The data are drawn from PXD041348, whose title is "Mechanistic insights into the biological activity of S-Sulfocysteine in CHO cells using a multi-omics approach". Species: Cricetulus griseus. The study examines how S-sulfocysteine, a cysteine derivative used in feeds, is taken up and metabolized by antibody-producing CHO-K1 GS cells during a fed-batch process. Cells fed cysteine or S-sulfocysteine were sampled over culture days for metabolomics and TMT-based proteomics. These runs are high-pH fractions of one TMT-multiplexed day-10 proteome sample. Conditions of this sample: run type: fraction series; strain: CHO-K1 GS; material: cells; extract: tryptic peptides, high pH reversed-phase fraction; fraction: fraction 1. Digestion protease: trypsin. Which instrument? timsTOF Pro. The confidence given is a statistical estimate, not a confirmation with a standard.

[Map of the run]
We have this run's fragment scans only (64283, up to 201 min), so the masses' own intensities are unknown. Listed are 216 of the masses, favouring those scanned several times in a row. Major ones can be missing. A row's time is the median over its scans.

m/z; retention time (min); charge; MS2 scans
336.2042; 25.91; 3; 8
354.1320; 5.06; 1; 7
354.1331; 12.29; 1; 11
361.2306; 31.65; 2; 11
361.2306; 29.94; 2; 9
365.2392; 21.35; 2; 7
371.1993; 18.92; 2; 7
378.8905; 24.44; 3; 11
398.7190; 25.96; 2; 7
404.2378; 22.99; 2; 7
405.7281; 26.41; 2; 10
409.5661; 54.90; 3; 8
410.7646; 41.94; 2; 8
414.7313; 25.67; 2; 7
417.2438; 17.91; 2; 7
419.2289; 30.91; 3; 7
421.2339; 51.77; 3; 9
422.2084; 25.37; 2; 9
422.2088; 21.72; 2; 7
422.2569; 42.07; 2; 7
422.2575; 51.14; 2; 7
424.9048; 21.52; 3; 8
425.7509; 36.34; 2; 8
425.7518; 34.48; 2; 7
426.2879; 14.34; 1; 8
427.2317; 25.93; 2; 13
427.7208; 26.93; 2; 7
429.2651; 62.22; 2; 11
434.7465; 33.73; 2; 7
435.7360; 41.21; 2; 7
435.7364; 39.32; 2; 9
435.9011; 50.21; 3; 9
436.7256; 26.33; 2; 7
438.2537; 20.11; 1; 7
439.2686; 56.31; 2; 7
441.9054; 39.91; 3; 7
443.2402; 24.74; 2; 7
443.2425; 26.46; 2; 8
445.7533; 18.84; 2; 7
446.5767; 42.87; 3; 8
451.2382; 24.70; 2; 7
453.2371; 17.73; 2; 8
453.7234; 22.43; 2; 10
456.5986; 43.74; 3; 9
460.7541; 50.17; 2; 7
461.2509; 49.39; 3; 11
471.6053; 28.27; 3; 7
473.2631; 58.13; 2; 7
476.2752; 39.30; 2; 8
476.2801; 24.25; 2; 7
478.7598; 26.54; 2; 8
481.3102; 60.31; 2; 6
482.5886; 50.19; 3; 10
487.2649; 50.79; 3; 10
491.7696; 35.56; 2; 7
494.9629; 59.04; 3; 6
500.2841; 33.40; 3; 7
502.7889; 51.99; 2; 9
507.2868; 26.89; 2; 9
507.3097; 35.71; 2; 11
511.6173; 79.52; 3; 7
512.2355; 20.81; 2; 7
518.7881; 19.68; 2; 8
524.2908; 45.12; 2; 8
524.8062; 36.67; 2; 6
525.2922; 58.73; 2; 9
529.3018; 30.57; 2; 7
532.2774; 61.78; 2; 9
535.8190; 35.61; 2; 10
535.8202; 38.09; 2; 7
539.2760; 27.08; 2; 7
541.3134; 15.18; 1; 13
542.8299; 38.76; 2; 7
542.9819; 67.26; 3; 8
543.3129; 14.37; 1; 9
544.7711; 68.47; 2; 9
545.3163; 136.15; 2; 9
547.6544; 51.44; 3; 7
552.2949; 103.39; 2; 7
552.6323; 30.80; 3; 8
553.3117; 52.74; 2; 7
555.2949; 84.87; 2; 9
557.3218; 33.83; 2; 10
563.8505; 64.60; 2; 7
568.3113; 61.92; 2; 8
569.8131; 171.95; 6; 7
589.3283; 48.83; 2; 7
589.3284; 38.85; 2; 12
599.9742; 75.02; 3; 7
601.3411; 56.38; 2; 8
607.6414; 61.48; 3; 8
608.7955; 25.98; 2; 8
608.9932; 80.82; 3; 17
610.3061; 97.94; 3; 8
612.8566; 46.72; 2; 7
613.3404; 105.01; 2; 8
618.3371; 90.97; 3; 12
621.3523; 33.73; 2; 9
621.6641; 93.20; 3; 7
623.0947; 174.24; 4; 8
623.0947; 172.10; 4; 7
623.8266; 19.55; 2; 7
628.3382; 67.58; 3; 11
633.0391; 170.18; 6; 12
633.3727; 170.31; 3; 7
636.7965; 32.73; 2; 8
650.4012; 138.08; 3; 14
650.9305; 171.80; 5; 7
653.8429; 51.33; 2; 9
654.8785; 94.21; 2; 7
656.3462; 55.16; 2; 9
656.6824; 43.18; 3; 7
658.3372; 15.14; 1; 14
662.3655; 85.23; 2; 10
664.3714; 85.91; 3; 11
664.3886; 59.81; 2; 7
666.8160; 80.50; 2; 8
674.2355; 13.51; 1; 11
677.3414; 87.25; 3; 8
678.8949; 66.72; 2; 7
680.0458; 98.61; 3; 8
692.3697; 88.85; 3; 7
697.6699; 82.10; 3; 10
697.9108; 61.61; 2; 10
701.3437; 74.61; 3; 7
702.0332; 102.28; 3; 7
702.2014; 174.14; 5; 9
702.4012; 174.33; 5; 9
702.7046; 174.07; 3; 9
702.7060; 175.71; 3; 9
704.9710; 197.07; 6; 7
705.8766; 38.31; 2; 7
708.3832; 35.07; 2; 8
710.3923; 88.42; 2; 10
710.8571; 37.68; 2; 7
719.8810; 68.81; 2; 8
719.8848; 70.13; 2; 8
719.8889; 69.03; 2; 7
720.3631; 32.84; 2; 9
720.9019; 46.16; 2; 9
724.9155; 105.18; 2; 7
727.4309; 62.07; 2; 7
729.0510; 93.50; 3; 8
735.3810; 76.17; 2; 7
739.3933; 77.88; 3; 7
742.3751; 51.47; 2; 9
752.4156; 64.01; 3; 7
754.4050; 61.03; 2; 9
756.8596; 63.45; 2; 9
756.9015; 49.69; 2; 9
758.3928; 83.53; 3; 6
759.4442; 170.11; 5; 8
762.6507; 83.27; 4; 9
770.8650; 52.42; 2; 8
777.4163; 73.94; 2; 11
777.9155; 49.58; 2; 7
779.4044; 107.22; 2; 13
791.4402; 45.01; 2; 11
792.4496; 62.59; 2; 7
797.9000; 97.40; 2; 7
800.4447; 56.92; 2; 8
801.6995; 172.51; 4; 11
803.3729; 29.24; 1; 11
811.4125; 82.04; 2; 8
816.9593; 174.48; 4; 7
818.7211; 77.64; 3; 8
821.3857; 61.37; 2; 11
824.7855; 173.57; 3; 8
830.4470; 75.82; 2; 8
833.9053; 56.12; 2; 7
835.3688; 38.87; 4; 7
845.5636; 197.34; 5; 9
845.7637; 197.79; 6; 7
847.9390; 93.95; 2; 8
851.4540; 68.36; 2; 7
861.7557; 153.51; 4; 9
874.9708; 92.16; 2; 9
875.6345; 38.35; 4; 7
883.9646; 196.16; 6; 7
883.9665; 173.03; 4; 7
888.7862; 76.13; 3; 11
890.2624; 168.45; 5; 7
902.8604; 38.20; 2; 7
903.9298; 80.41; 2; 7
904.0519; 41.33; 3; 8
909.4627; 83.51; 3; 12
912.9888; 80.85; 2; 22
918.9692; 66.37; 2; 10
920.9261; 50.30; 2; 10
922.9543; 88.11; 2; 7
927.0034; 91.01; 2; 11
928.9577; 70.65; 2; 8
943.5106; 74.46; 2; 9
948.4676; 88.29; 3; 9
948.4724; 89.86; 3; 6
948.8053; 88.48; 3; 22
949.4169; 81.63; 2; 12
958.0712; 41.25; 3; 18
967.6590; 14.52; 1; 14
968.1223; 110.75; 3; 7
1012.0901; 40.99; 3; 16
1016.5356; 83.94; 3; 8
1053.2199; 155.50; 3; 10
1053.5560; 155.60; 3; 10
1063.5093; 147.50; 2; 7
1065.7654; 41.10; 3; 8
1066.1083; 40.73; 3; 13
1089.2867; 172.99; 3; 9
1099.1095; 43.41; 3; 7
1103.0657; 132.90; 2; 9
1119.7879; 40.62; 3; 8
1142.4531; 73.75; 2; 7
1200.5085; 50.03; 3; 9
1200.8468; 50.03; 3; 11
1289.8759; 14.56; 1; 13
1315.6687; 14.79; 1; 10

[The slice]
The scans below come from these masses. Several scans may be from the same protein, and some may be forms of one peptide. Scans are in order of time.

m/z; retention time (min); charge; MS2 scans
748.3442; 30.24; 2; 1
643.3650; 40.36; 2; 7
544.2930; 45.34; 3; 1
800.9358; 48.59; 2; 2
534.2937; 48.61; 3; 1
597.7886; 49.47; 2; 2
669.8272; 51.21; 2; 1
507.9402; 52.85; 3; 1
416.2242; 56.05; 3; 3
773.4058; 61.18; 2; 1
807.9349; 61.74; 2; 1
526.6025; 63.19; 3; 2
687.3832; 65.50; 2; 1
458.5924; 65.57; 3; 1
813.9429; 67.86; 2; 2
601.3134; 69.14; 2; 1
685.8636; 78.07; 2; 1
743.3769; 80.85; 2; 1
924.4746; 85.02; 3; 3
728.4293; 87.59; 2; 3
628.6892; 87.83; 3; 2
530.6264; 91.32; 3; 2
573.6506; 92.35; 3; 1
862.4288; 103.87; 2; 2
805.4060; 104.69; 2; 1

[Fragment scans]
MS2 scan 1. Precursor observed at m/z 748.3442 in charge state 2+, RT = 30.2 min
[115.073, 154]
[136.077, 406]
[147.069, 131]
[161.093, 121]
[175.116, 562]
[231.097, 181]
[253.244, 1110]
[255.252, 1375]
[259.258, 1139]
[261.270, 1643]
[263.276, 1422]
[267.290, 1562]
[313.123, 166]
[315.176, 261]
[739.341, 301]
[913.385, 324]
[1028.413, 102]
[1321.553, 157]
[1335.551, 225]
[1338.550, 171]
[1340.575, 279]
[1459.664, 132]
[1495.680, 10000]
Candidate sequences:
- [+304.2071]-YDSSSTSSSDR: 90%
Annotation: imm. Y at 136.077, y1 at 175.116, p-H2O^2 at 739.341, y9 at 913.385, y10 at 1028.413, b10 at 1321.553, p at 1495.680

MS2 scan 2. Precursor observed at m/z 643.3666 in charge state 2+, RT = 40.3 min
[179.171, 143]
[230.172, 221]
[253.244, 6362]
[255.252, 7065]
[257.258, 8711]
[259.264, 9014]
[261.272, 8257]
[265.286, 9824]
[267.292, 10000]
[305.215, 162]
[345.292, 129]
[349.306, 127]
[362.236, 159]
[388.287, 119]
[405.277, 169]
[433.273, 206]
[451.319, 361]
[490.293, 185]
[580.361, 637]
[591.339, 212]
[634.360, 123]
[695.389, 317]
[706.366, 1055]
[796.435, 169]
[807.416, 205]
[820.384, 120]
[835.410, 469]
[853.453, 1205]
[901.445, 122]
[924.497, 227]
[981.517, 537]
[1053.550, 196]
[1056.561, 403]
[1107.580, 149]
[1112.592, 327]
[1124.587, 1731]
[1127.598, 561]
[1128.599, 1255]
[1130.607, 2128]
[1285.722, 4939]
Candidate sequences:
- [+304.2071]-GAGTDEK[+304.2071]: 90%
Annotation: tag ion at 305.215, b1 at 362.236, a2 at 405.277, b2 at 433.273, y1 at 451.319, b3 at 490.293, y2 at 580.361, b4 at 591.339, p-H2O^2 at 634.360, y3 at 695.389, b5 at 706.366, y4 at 796.435, a6 at 807.416, b6 at 835.410, y5 at 853.453, y6 at 924.497, p at 1285.722

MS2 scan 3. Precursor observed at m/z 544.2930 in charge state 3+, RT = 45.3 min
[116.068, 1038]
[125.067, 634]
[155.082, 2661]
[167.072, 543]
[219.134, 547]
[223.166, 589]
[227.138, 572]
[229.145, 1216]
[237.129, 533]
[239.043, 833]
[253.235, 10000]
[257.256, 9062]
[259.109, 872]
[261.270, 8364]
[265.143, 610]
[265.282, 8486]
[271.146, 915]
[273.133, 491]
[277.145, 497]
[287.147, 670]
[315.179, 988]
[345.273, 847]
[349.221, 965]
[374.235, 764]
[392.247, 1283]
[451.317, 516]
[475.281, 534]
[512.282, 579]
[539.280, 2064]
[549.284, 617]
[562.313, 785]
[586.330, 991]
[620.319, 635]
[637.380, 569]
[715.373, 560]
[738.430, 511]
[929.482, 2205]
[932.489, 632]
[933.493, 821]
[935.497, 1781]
Candidate sequences:
- [+304.2071]-SM[+15.9949]PEQTGEK[+304.2071]: 90%
Annotation: b1 at 392.247, y1 at 451.317, b2-CH4SO at 475.281, b2 at 539.280, y8^2 at 620.319, y3 at 637.380, y4 at 738.430

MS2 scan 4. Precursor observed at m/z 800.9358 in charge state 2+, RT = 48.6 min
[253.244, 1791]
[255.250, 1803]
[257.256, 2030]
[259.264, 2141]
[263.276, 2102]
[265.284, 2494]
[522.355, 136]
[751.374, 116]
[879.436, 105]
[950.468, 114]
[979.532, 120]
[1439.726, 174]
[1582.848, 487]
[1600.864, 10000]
Candidate sequences:
- [+304.2071]-TSEEQAEAK[+304.2071]: 90%
Annotation: y2 at 522.355, b4 at 751.374, b5 at 879.436, b6 at 950.468, y6 at 979.532, p at 1600.864

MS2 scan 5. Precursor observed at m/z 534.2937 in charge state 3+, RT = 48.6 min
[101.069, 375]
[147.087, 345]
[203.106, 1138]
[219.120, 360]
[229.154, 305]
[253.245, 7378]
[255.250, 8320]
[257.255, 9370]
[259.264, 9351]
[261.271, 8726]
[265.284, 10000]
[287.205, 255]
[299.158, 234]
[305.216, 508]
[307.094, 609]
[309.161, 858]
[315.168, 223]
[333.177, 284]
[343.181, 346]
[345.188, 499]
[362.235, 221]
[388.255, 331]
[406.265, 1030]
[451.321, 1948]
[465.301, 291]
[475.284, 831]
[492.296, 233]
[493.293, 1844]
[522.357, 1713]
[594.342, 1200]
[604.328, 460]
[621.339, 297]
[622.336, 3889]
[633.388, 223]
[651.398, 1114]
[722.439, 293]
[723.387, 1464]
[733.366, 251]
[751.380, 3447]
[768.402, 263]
Candidate sequences:
- [+304.2071]-TSEEQAEAK[+304.2071]: 99%
Annotation: tag ion at 305.216, b1 at 406.265, y1 at 451.321, a2 at 465.301, b2-H2O at 475.284, b2 at 493.293, y2 at 522.357, a3 at 594.342, b3-H2O at 604.328, b3 at 622.336, y3-H2O at 633.388, y3 at 651.398, y4 at 722.439, a4 at 723.387, b4-H2O at 733.366, b4 at 751.380

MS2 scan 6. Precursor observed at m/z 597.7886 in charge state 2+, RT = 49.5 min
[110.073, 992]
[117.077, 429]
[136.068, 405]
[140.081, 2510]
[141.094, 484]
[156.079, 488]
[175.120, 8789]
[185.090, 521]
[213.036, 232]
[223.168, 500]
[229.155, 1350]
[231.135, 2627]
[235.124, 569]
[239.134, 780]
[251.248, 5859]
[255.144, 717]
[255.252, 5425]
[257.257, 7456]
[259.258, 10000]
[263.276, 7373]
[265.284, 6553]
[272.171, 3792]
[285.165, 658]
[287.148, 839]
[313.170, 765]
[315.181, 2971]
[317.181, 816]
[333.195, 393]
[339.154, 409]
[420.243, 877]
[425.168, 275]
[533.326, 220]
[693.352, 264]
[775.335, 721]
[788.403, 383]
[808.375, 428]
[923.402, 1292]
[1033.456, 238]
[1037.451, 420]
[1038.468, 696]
Candidate sequences:
- [+304.2071]-DIC[+57.0215]DDPR: 99%
Annotation: y1 at 175.120, y2-NH3 at 255.144, y2 at 272.171, b1 at 420.243, b2 at 533.326, b3 at 693.352, y6 at 775.335, b4 at 808.375, b5 at 923.402

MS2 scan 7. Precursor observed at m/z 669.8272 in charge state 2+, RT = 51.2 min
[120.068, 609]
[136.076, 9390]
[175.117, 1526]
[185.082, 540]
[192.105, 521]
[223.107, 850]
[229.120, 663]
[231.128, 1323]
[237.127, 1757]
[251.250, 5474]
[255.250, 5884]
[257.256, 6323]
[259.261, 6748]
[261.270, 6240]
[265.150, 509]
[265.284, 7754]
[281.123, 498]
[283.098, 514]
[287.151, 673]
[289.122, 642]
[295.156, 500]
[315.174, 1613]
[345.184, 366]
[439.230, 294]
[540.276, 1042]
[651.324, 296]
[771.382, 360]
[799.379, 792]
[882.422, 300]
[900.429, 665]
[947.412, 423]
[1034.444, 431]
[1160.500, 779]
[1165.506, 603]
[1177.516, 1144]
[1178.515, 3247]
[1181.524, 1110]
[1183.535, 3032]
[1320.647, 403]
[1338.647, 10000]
Candidate sequences:
- [+304.2071]-SYDETYTR: 98%
Annotation: imm. Y at 136.076, y1 at 175.117, y3 at 439.230, y4 at 540.276, a4 at 771.382, b4 at 799.379, b5-H2O at 882.422, b5 at 900.429, y7 at 947.412, p at 1338.647

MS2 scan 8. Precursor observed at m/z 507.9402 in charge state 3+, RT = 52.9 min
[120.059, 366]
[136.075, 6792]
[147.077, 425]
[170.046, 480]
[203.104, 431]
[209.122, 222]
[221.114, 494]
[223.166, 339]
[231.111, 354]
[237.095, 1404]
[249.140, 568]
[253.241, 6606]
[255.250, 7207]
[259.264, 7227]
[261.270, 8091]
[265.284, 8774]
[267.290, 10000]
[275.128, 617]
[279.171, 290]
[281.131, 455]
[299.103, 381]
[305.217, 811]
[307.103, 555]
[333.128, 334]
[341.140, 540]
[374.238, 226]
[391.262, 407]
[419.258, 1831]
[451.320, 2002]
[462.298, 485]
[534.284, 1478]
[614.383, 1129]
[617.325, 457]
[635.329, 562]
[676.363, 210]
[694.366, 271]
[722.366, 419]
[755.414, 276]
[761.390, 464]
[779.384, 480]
Candidate sequences:
- [+304.2071]-NDTSGEYK[+304.2071]: 99%
Annotation: imm. Y at 136.075, tag ion at 305.217, a1 at 391.262, b1 at 419.258, y1 at 451.320, b2 at 534.284, y2 at 614.383, b3-H2O at 617.325, b3 at 635.329, a4 at 694.366, b4 at 722.366, b5 at 779.384

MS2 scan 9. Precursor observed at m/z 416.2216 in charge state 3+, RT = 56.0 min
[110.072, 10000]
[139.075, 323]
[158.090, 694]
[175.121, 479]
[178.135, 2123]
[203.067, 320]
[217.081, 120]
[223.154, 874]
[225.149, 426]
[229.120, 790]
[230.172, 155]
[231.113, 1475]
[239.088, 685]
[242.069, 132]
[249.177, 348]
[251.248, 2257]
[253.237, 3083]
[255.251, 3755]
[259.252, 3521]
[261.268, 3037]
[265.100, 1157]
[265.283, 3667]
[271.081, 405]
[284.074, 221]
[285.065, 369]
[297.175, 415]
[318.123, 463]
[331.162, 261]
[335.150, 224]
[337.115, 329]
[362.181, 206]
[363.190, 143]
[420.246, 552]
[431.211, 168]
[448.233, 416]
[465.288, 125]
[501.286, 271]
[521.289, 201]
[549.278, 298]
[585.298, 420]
Candidate sequences:
- [+304.2071]-DELHIC[+57.0215]R: 85%
Annotation: imm. H at 110.072, y1-NH3 at 158.090, y1 at 175.121, y2-NH3 at 318.123, y2 at 335.150, b1 at 420.246, y3-NH3 at 431.211, y3 at 448.233, a2 at 521.289, b2 at 549.278, y4 at 585.298

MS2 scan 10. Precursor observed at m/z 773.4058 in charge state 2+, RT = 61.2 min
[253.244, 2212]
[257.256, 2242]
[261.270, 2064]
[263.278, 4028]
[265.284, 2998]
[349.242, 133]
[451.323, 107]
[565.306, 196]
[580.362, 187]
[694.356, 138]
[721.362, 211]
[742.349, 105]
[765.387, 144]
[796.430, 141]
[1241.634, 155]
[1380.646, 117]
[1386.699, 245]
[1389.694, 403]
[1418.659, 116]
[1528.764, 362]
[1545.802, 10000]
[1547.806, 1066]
Compared with scan 2, this peptide measures about 260.08 Da heavier. Recurring here: scan 2's y1, y2 and y4.
Candidate sequences:
- [+304.2071]-MEGAGTDEK[+304.2071]: 75%
Annotation: y1 at 451.323, b2 at 565.306, y2 at 580.362, y4 at 796.430, p at 1545.802

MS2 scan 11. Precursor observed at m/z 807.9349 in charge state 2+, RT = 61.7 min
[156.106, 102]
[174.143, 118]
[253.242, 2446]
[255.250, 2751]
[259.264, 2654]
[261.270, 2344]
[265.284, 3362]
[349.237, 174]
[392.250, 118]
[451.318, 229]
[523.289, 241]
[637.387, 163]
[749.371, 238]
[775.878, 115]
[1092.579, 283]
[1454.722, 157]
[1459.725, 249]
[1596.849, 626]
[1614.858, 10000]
Relative to scan 3, the neutral mass is about 16.00 Da lighter. Recurring here: that scan's b1, y1 and y3. Shifted by that mass: scan 3's b2 to 523.289.
Candidate sequences:
- [+304.2071]-SMPEQTGEK[+304.2071]: 90%
Annotation: b1 at 392.250, y1 at 451.318, b2 at 523.289, y3 at 637.387, b4 at 749.371, y7 at 1092.579, p at 1614.858

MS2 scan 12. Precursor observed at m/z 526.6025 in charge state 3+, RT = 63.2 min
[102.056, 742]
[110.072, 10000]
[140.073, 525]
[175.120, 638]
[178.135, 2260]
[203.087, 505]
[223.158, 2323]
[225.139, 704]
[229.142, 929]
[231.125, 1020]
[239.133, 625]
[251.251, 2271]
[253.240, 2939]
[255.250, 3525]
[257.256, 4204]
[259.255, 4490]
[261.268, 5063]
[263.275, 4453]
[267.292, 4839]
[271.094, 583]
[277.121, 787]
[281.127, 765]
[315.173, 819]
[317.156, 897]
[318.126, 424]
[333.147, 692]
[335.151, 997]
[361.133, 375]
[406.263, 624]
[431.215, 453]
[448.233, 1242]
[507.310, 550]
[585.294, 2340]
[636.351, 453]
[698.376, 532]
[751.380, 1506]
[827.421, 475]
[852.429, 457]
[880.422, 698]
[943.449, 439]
Compared with scan 9, this peptide measures about 331.14 Da heavier. Shared peaks include scan 9's y1, y2, y3 and y4. Shifted by that mass: that scan's b1 to 751.380 (b4 here), b2 to 880.422 (b5 here).
Candidate sequences:
- [+304.2071]-TTEDELHIC[+57.0215]R: 99%
Annotation: imm. E at 102.056, imm. H at 110.072, y1 at 175.120, y2-NH3 at 318.126, y2 at 335.151, b1 at 406.263, y3 at 448.233, b2 at 507.310, y4 at 585.294, b3 at 636.351, y5 at 698.376, b4 at 751.380, y6 at 827.421, a5 at 852.429, b5 at 880.422

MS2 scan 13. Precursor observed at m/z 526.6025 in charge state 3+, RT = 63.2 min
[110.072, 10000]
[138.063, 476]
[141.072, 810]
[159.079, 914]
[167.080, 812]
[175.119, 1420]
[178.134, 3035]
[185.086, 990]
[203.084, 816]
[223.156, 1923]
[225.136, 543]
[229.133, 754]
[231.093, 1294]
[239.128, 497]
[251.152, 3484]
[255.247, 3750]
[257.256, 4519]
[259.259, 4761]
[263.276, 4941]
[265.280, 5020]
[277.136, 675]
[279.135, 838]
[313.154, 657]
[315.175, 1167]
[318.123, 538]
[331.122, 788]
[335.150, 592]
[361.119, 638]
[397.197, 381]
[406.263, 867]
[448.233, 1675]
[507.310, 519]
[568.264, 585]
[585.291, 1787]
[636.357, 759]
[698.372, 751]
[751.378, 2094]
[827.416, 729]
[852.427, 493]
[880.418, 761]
Same precursor as scan 12 and at about the same time. The peaks in common include that scan's b4, b5, y1, y2, y3, y4, y5 and y6.
Candidate sequences:
- [+304.2071]-TTEDELHIC[+57.0215]R: 99%
Annotation: imm. H at 110.072, y1 at 175.119, y2-NH3 at 318.123, y2 at 335.150, b1 at 406.263, y3 at 448.233, b2 at 507.310, y4-NH3 at 568.264, y4 at 585.291, b3 at 636.357, y5 at 698.372, b4 at 751.378, y6 at 827.416, a5 at 852.427, b5 at 880.418

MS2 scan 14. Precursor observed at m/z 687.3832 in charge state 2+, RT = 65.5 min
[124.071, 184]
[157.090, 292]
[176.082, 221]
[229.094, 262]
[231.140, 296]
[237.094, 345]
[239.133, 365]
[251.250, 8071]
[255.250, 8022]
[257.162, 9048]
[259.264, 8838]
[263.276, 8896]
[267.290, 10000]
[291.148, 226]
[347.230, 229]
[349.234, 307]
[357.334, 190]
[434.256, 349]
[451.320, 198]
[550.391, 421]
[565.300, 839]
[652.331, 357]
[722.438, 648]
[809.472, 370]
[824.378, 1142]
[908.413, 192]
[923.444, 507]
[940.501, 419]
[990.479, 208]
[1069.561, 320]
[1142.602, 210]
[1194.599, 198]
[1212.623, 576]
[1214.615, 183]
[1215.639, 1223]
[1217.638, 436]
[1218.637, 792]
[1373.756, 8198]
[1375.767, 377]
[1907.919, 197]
Candidate sequences:
- [+304.2071]-EMSGDVK[+304.2071]: 90%
Annotation: b1 at 434.256, y1 at 451.320, y2 at 550.391, b2 at 565.300, b3 at 652.331, y4 at 722.438, y5 at 809.472, b5 at 824.378, b6 at 923.444, y6 at 940.501, p at 1373.756

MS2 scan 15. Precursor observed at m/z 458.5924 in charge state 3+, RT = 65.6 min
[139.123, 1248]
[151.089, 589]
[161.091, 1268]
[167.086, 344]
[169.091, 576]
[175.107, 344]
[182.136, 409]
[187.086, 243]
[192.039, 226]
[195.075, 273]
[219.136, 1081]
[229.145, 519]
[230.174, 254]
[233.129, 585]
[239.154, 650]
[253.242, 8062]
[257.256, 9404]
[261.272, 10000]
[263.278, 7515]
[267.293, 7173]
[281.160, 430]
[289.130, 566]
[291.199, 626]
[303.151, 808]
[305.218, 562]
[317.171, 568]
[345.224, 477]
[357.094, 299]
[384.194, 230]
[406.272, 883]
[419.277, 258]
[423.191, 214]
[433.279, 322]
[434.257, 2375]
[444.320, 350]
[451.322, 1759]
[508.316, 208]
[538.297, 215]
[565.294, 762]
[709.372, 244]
Same neutral mass as scan 14, at another charge and at about the same time. The peaks in common include that scan's b1, b2 and y1.
Candidate sequences:
- [+304.2071]-EMSGDVK[+304.2071]: 85%
Annotation: b1 at 434.257, y1 at 451.322, b2 at 565.294

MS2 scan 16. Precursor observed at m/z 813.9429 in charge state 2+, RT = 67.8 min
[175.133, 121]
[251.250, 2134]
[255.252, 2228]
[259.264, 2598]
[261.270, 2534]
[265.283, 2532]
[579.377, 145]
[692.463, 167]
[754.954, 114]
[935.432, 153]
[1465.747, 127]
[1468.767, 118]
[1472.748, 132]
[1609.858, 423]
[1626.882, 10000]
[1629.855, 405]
Candidate sequences: no reliable match

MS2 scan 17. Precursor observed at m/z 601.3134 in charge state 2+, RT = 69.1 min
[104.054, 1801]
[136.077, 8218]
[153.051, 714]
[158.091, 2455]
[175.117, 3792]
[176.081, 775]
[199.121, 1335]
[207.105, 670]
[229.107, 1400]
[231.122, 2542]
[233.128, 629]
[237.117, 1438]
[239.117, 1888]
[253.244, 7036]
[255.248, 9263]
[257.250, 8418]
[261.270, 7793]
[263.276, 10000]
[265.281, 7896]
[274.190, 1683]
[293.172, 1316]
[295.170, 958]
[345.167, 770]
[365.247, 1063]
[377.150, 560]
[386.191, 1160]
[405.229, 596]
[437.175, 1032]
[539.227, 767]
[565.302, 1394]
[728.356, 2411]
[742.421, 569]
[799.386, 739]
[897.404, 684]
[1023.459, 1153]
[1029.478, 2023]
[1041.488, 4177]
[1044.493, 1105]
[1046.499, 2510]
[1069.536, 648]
Candidate sequences:
- [+304.2071]-MEYAEVR: 95%
Annotation: imm. M at 104.054, imm. Y at 136.077, y1-NH3 at 158.091, y1 at 175.117, y2 at 274.190, b2 at 565.302, b3 at 728.356, b4 at 799.386

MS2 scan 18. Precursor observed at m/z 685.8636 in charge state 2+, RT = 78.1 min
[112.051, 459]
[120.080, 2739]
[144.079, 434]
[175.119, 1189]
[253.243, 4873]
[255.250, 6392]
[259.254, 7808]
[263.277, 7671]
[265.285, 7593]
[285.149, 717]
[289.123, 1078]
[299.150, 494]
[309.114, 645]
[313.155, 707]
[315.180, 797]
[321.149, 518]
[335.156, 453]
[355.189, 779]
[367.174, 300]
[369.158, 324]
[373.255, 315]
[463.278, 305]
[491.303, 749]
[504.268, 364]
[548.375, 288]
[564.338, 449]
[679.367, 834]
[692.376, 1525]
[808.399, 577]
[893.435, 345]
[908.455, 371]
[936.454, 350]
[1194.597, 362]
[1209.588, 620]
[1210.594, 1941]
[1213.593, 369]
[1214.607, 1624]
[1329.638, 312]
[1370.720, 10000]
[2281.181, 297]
Candidate sequences:
- [+304.2071]-SATDEQLFR: 80%
Annotation: imm. F at 120.080, y1 at 175.119, b2 at 463.278, b3 at 564.338, b4 at 679.367, y5 at 692.376, b5 at 808.399, y7 at 908.455, b6 at 936.454, p at 1370.720

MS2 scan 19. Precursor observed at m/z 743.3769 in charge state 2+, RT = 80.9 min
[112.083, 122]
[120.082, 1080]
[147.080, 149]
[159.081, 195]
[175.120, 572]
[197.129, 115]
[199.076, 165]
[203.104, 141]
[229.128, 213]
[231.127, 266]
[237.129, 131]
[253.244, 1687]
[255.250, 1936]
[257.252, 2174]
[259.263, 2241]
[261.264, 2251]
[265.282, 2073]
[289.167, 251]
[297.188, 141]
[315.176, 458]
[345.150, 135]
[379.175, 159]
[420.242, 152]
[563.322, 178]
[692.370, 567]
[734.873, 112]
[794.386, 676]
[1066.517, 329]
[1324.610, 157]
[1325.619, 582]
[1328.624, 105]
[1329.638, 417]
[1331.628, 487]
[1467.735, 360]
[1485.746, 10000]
Candidate sequences:
- [+304.2071]-DSATDEQLFR: 90%
Annotation: imm. F at 120.082, y1 at 175.120, b1 at 420.242, y4 at 563.322, y5 at 692.370, p-NH3^2 at 734.873, b5 at 794.386, y9 at 1066.517, p at 1485.746

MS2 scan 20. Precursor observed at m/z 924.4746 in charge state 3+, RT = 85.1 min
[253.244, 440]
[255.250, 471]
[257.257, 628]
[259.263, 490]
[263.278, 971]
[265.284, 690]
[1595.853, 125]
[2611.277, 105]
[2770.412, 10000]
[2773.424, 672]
Candidate sequences:
- [+304.2071]-EDAQEIADTPSGDK[+304.2071]TSLETR: 60%
Annotation: y12 at 1595.853

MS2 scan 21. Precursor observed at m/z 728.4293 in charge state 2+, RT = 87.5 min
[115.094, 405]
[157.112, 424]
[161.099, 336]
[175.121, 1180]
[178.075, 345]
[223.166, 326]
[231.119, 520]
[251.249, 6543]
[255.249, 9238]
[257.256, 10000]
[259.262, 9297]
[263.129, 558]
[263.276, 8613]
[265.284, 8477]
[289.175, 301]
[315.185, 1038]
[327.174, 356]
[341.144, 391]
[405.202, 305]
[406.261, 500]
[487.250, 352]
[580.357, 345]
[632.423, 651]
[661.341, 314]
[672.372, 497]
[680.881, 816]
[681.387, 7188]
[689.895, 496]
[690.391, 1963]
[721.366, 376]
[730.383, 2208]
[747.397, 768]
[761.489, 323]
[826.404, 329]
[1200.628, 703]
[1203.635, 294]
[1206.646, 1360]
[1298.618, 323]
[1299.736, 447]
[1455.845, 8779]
Candidate sequences:
- [+304.2071]-TILEDEK[+304.2071]: 90%
Annotation: b1 at 406.261, y2 at 580.357, b3 at 632.423

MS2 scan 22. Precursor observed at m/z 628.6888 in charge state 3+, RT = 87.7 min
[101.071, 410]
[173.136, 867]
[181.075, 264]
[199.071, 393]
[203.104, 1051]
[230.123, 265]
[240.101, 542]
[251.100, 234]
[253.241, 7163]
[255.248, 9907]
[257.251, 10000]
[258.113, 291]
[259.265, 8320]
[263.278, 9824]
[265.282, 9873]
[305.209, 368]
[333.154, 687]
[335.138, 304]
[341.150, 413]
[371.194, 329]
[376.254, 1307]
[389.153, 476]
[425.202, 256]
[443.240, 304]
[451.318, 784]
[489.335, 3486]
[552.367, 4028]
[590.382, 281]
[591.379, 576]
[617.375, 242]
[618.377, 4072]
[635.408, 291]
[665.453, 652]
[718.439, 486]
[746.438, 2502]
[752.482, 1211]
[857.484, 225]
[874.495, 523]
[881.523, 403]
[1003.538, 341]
Candidate sequences:
- [+304.2071]-ALEQQEESITK[+304.2071]: 99%
Annotation: imm. Q at 101.071, LEQ internal at 371.194, b1 at 376.254, y1 at 451.318, b2 at 489.335, y2 at 552.367, a3 at 590.382, b3 at 618.377, y3 at 665.453, a4 at 718.439, b4 at 746.438, y4 at 752.482, b5 at 874.495, y5 at 881.523, b6 at 1003.538

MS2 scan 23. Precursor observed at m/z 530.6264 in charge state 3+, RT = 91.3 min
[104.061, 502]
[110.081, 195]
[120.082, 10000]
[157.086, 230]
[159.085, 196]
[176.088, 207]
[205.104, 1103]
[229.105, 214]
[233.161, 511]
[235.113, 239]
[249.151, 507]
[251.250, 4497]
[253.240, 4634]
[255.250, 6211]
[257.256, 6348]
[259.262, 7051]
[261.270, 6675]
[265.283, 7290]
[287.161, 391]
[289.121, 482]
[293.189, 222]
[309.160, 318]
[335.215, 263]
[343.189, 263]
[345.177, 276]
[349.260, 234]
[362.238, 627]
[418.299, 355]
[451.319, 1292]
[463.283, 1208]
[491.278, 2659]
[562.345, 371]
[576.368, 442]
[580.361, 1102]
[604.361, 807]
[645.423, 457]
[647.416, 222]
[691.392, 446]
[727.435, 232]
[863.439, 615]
Candidate sequences:
- [+304.2071]-GELSGDFEK[+304.2071]: 99%
Annotation: imm. F at 120.082, b1 at 362.238, y1 at 451.319, a2 at 463.283, b2 at 491.278, y2-H2O at 562.345, a3 at 576.368, y2 at 580.361, b3 at 604.361, b4 at 691.392, y3 at 727.435, b6 at 863.439

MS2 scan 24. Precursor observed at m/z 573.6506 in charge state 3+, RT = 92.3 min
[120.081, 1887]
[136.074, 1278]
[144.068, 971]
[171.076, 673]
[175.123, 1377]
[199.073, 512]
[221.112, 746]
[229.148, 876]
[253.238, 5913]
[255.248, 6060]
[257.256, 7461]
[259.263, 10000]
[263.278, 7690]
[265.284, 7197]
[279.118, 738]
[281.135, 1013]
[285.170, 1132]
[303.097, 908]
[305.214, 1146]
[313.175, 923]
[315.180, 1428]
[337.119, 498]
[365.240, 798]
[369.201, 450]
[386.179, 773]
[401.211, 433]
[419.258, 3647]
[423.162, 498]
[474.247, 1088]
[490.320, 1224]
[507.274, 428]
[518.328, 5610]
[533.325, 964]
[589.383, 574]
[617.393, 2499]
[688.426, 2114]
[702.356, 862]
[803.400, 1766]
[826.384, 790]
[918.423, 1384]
Candidate sequences:
- [+304.2071]-NVVALDTEVANNR: 99%
Annotation: tag ion at 305.214, y3-NH3 at 386.179, y11^3 at 401.211, b1 at 419.258, y4 at 474.247, b2 at 518.328, b3 at 617.393, b4 at 688.426, y6 at 702.356, y7 at 803.400, y8 at 918.423

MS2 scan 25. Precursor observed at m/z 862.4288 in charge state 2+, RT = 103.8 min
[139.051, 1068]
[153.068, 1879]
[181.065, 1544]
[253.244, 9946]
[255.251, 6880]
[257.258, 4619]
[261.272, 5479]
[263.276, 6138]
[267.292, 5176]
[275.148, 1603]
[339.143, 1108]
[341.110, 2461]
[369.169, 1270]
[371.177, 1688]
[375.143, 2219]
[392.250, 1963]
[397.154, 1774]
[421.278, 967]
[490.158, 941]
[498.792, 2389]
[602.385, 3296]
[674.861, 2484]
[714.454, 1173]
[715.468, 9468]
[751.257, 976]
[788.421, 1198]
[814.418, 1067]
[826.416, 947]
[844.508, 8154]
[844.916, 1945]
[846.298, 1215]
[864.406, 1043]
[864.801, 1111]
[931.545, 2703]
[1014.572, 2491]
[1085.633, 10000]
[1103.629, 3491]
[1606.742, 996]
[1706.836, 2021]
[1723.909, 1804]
Candidate sequences:
- [+304.2071]-SPLIESTANMENN: 99%
Annotation: b1 at 392.250, y4-NH3 at 490.158, b3 at 602.385, b4 at 715.468, b5 at 844.508, b6 at 931.545, b7-H2O at 1014.572, b8 at 1103.629

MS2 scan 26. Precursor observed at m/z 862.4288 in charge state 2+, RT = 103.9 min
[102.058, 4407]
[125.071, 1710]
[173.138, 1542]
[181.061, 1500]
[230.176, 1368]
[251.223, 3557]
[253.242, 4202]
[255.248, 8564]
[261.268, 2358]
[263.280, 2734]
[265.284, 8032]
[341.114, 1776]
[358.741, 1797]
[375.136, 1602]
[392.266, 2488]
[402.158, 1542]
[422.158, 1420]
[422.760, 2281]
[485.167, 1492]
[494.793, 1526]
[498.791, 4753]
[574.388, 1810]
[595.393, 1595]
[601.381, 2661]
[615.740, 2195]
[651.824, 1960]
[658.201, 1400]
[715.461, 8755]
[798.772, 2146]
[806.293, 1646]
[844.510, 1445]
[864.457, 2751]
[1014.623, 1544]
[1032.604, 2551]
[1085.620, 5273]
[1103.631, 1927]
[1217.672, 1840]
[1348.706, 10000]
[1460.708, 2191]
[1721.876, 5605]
The same precursor as scan 25 and at about the same time. The peaks in common include scan 25's b4, b5 and b8.
Candidate sequences:
- [+304.2071]-SPLIESTANMENN: 99%
Annotation: NME internal at 375.136, a3 at 574.388, b4 at 715.461, b5 at 844.510, b7 at 1032.604, b8-H2O at 1085.620, b8 at 1103.631, b9 at 1217.672, b10 at 1348.706, b11-NH3 at 1460.708

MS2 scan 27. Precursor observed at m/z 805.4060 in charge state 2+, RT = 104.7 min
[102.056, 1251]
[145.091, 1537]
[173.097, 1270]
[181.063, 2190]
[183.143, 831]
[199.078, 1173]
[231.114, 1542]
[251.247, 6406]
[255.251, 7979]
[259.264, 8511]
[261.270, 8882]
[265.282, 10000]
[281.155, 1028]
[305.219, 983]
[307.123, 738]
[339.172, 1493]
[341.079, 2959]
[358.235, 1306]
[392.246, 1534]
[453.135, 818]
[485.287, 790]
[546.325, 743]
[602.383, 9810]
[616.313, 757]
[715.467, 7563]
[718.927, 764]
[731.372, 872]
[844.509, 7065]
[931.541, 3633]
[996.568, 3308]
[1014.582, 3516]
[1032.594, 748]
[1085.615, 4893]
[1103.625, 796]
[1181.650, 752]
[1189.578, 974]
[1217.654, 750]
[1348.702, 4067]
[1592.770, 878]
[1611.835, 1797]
Against scan 25, the neutral mass is about 114.05 Da lighter. The peaks in common include that scan's b1, b3, b4, b5, b6 and b8.
Candidate sequences:
- [+304.2071]-SPLIESTANMEN: 99%
Annotation: imm. E at 102.056, b1 at 392.246, b3 at 602.383, b4 at 715.467, b5 at 844.509, b6 at 931.541, b7-H2O at 1014.582, b7 at 1032.594, b8-H2O at 1085.615, b8 at 1103.625, b10 at 1348.702

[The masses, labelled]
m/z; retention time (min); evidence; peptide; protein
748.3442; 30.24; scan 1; [+304.2071]-YDSSSTSSSDR; Protein phosphatase 1 regulatory subunit (A0A8C2MD94)
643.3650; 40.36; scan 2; [+304.2071]-GAGTDEK[+304.2071]; Anxa6
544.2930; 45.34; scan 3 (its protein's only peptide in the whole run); [+304.2071]-SM[+15.9949]PEQTGEK[+304.2071]; Rpl30 (rests on one peptide)
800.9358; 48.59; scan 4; [+304.2071]-TSEEQAEAK[+304.2071]; Rabggta
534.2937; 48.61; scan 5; [+304.2071]-TSEEQAEAK[+304.2071]; Rabggta
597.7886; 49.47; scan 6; [+304.2071]-DIC[+57.0215]DDPR; Capn5
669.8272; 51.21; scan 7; [+304.2071]-SYDETYTR; Protein phosphatase 1 regulatory subunit (A0A8C2MD94)
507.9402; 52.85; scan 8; [+304.2071]-NDTSGEYK[+304.2071]; Anxa6
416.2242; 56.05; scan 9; [+304.2071]-DELHIC[+57.0215]R; LDLR
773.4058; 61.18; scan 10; [+304.2071]-MEGAGTDEK[+304.2071] (uncertain); Anxa6, if the peptide is right
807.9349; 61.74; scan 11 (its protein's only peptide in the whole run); [+304.2071]-SMPEQTGEK[+304.2071]; Rpl30 (rests on one peptide)
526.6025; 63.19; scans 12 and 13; [+304.2071]-TTEDELHIC[+57.0215]R; LDLR
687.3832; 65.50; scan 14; [+304.2071]-EMSGDVK[+304.2071]; Anxa6
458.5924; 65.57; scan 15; [+304.2071]-EMSGDVK[+304.2071]; Anxa6
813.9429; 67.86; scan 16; unknown; -
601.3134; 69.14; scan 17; [+304.2071]-MEYAEVR; Rabggta
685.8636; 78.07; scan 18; [+304.2071]-SATDEQLFR (uncertain); Rabggta, if the peptide is right
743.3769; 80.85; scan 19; [+304.2071]-DSATDEQLFR; Rabggta
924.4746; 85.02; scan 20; [+304.2071]-EDAQEIADTPSGDK[+304.2071]TSLETR (uncertain); Anxa6, if the peptide is right
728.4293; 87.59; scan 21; [+304.2071]-TILEDEK[+304.2071]; LDLR
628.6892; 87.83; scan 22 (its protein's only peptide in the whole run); [+304.2071]-ALEQQEESITK[+304.2071]; Arl6ip5 (rests on one peptide)
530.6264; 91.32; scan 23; [+304.2071]-GELSGDFEK[+304.2071]; Anxa6
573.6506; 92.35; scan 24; [+304.2071]-NVVALDTEVANNR; LDLR
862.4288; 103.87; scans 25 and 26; [+304.2071]-SPLIESTANMENN; Protein phosphatase 1 regulatory subunit (A0A8C2MD94)
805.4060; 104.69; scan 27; [+304.2071]-SPLIESTANMEN; Protein phosphatase 1 regulatory subunit (A0A8C2MD94)

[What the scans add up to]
- Scans 1, 7, 25, 26 and 27: 4 peptides of Protein phosphatase 1 regulatory subunit (A0A8C2MD94). These scans cover residues 299-311, 761-768 and 891-901 of its 1031 residues.
- Scans 2, 8, 14, 15 and 23: 4 peptides of Annexin (Anxa6, A0A8C2LPV3). These scans cover residues 232-240, 307-314, 450-456 and 575-581 of its 667 residues. Scans 10 and 20 may belong here too.
- Scans 4, 5, 17 and 19: 3 peptides of Geranylgeranyl transferase type-2 subunit alpha (Rabggta, G3HDD1). These scans cover residues 9-17, 344-353 and 438-444 of its 567 residues. Scan 18 may belong here too.
- Scans 9, 12, 13, 21 and 24: 4 peptides of Low-density lipoprotein receptor (LDLR, P35950). These scans cover residues 429-441, 597-603 and 825-834 of its 862 residues.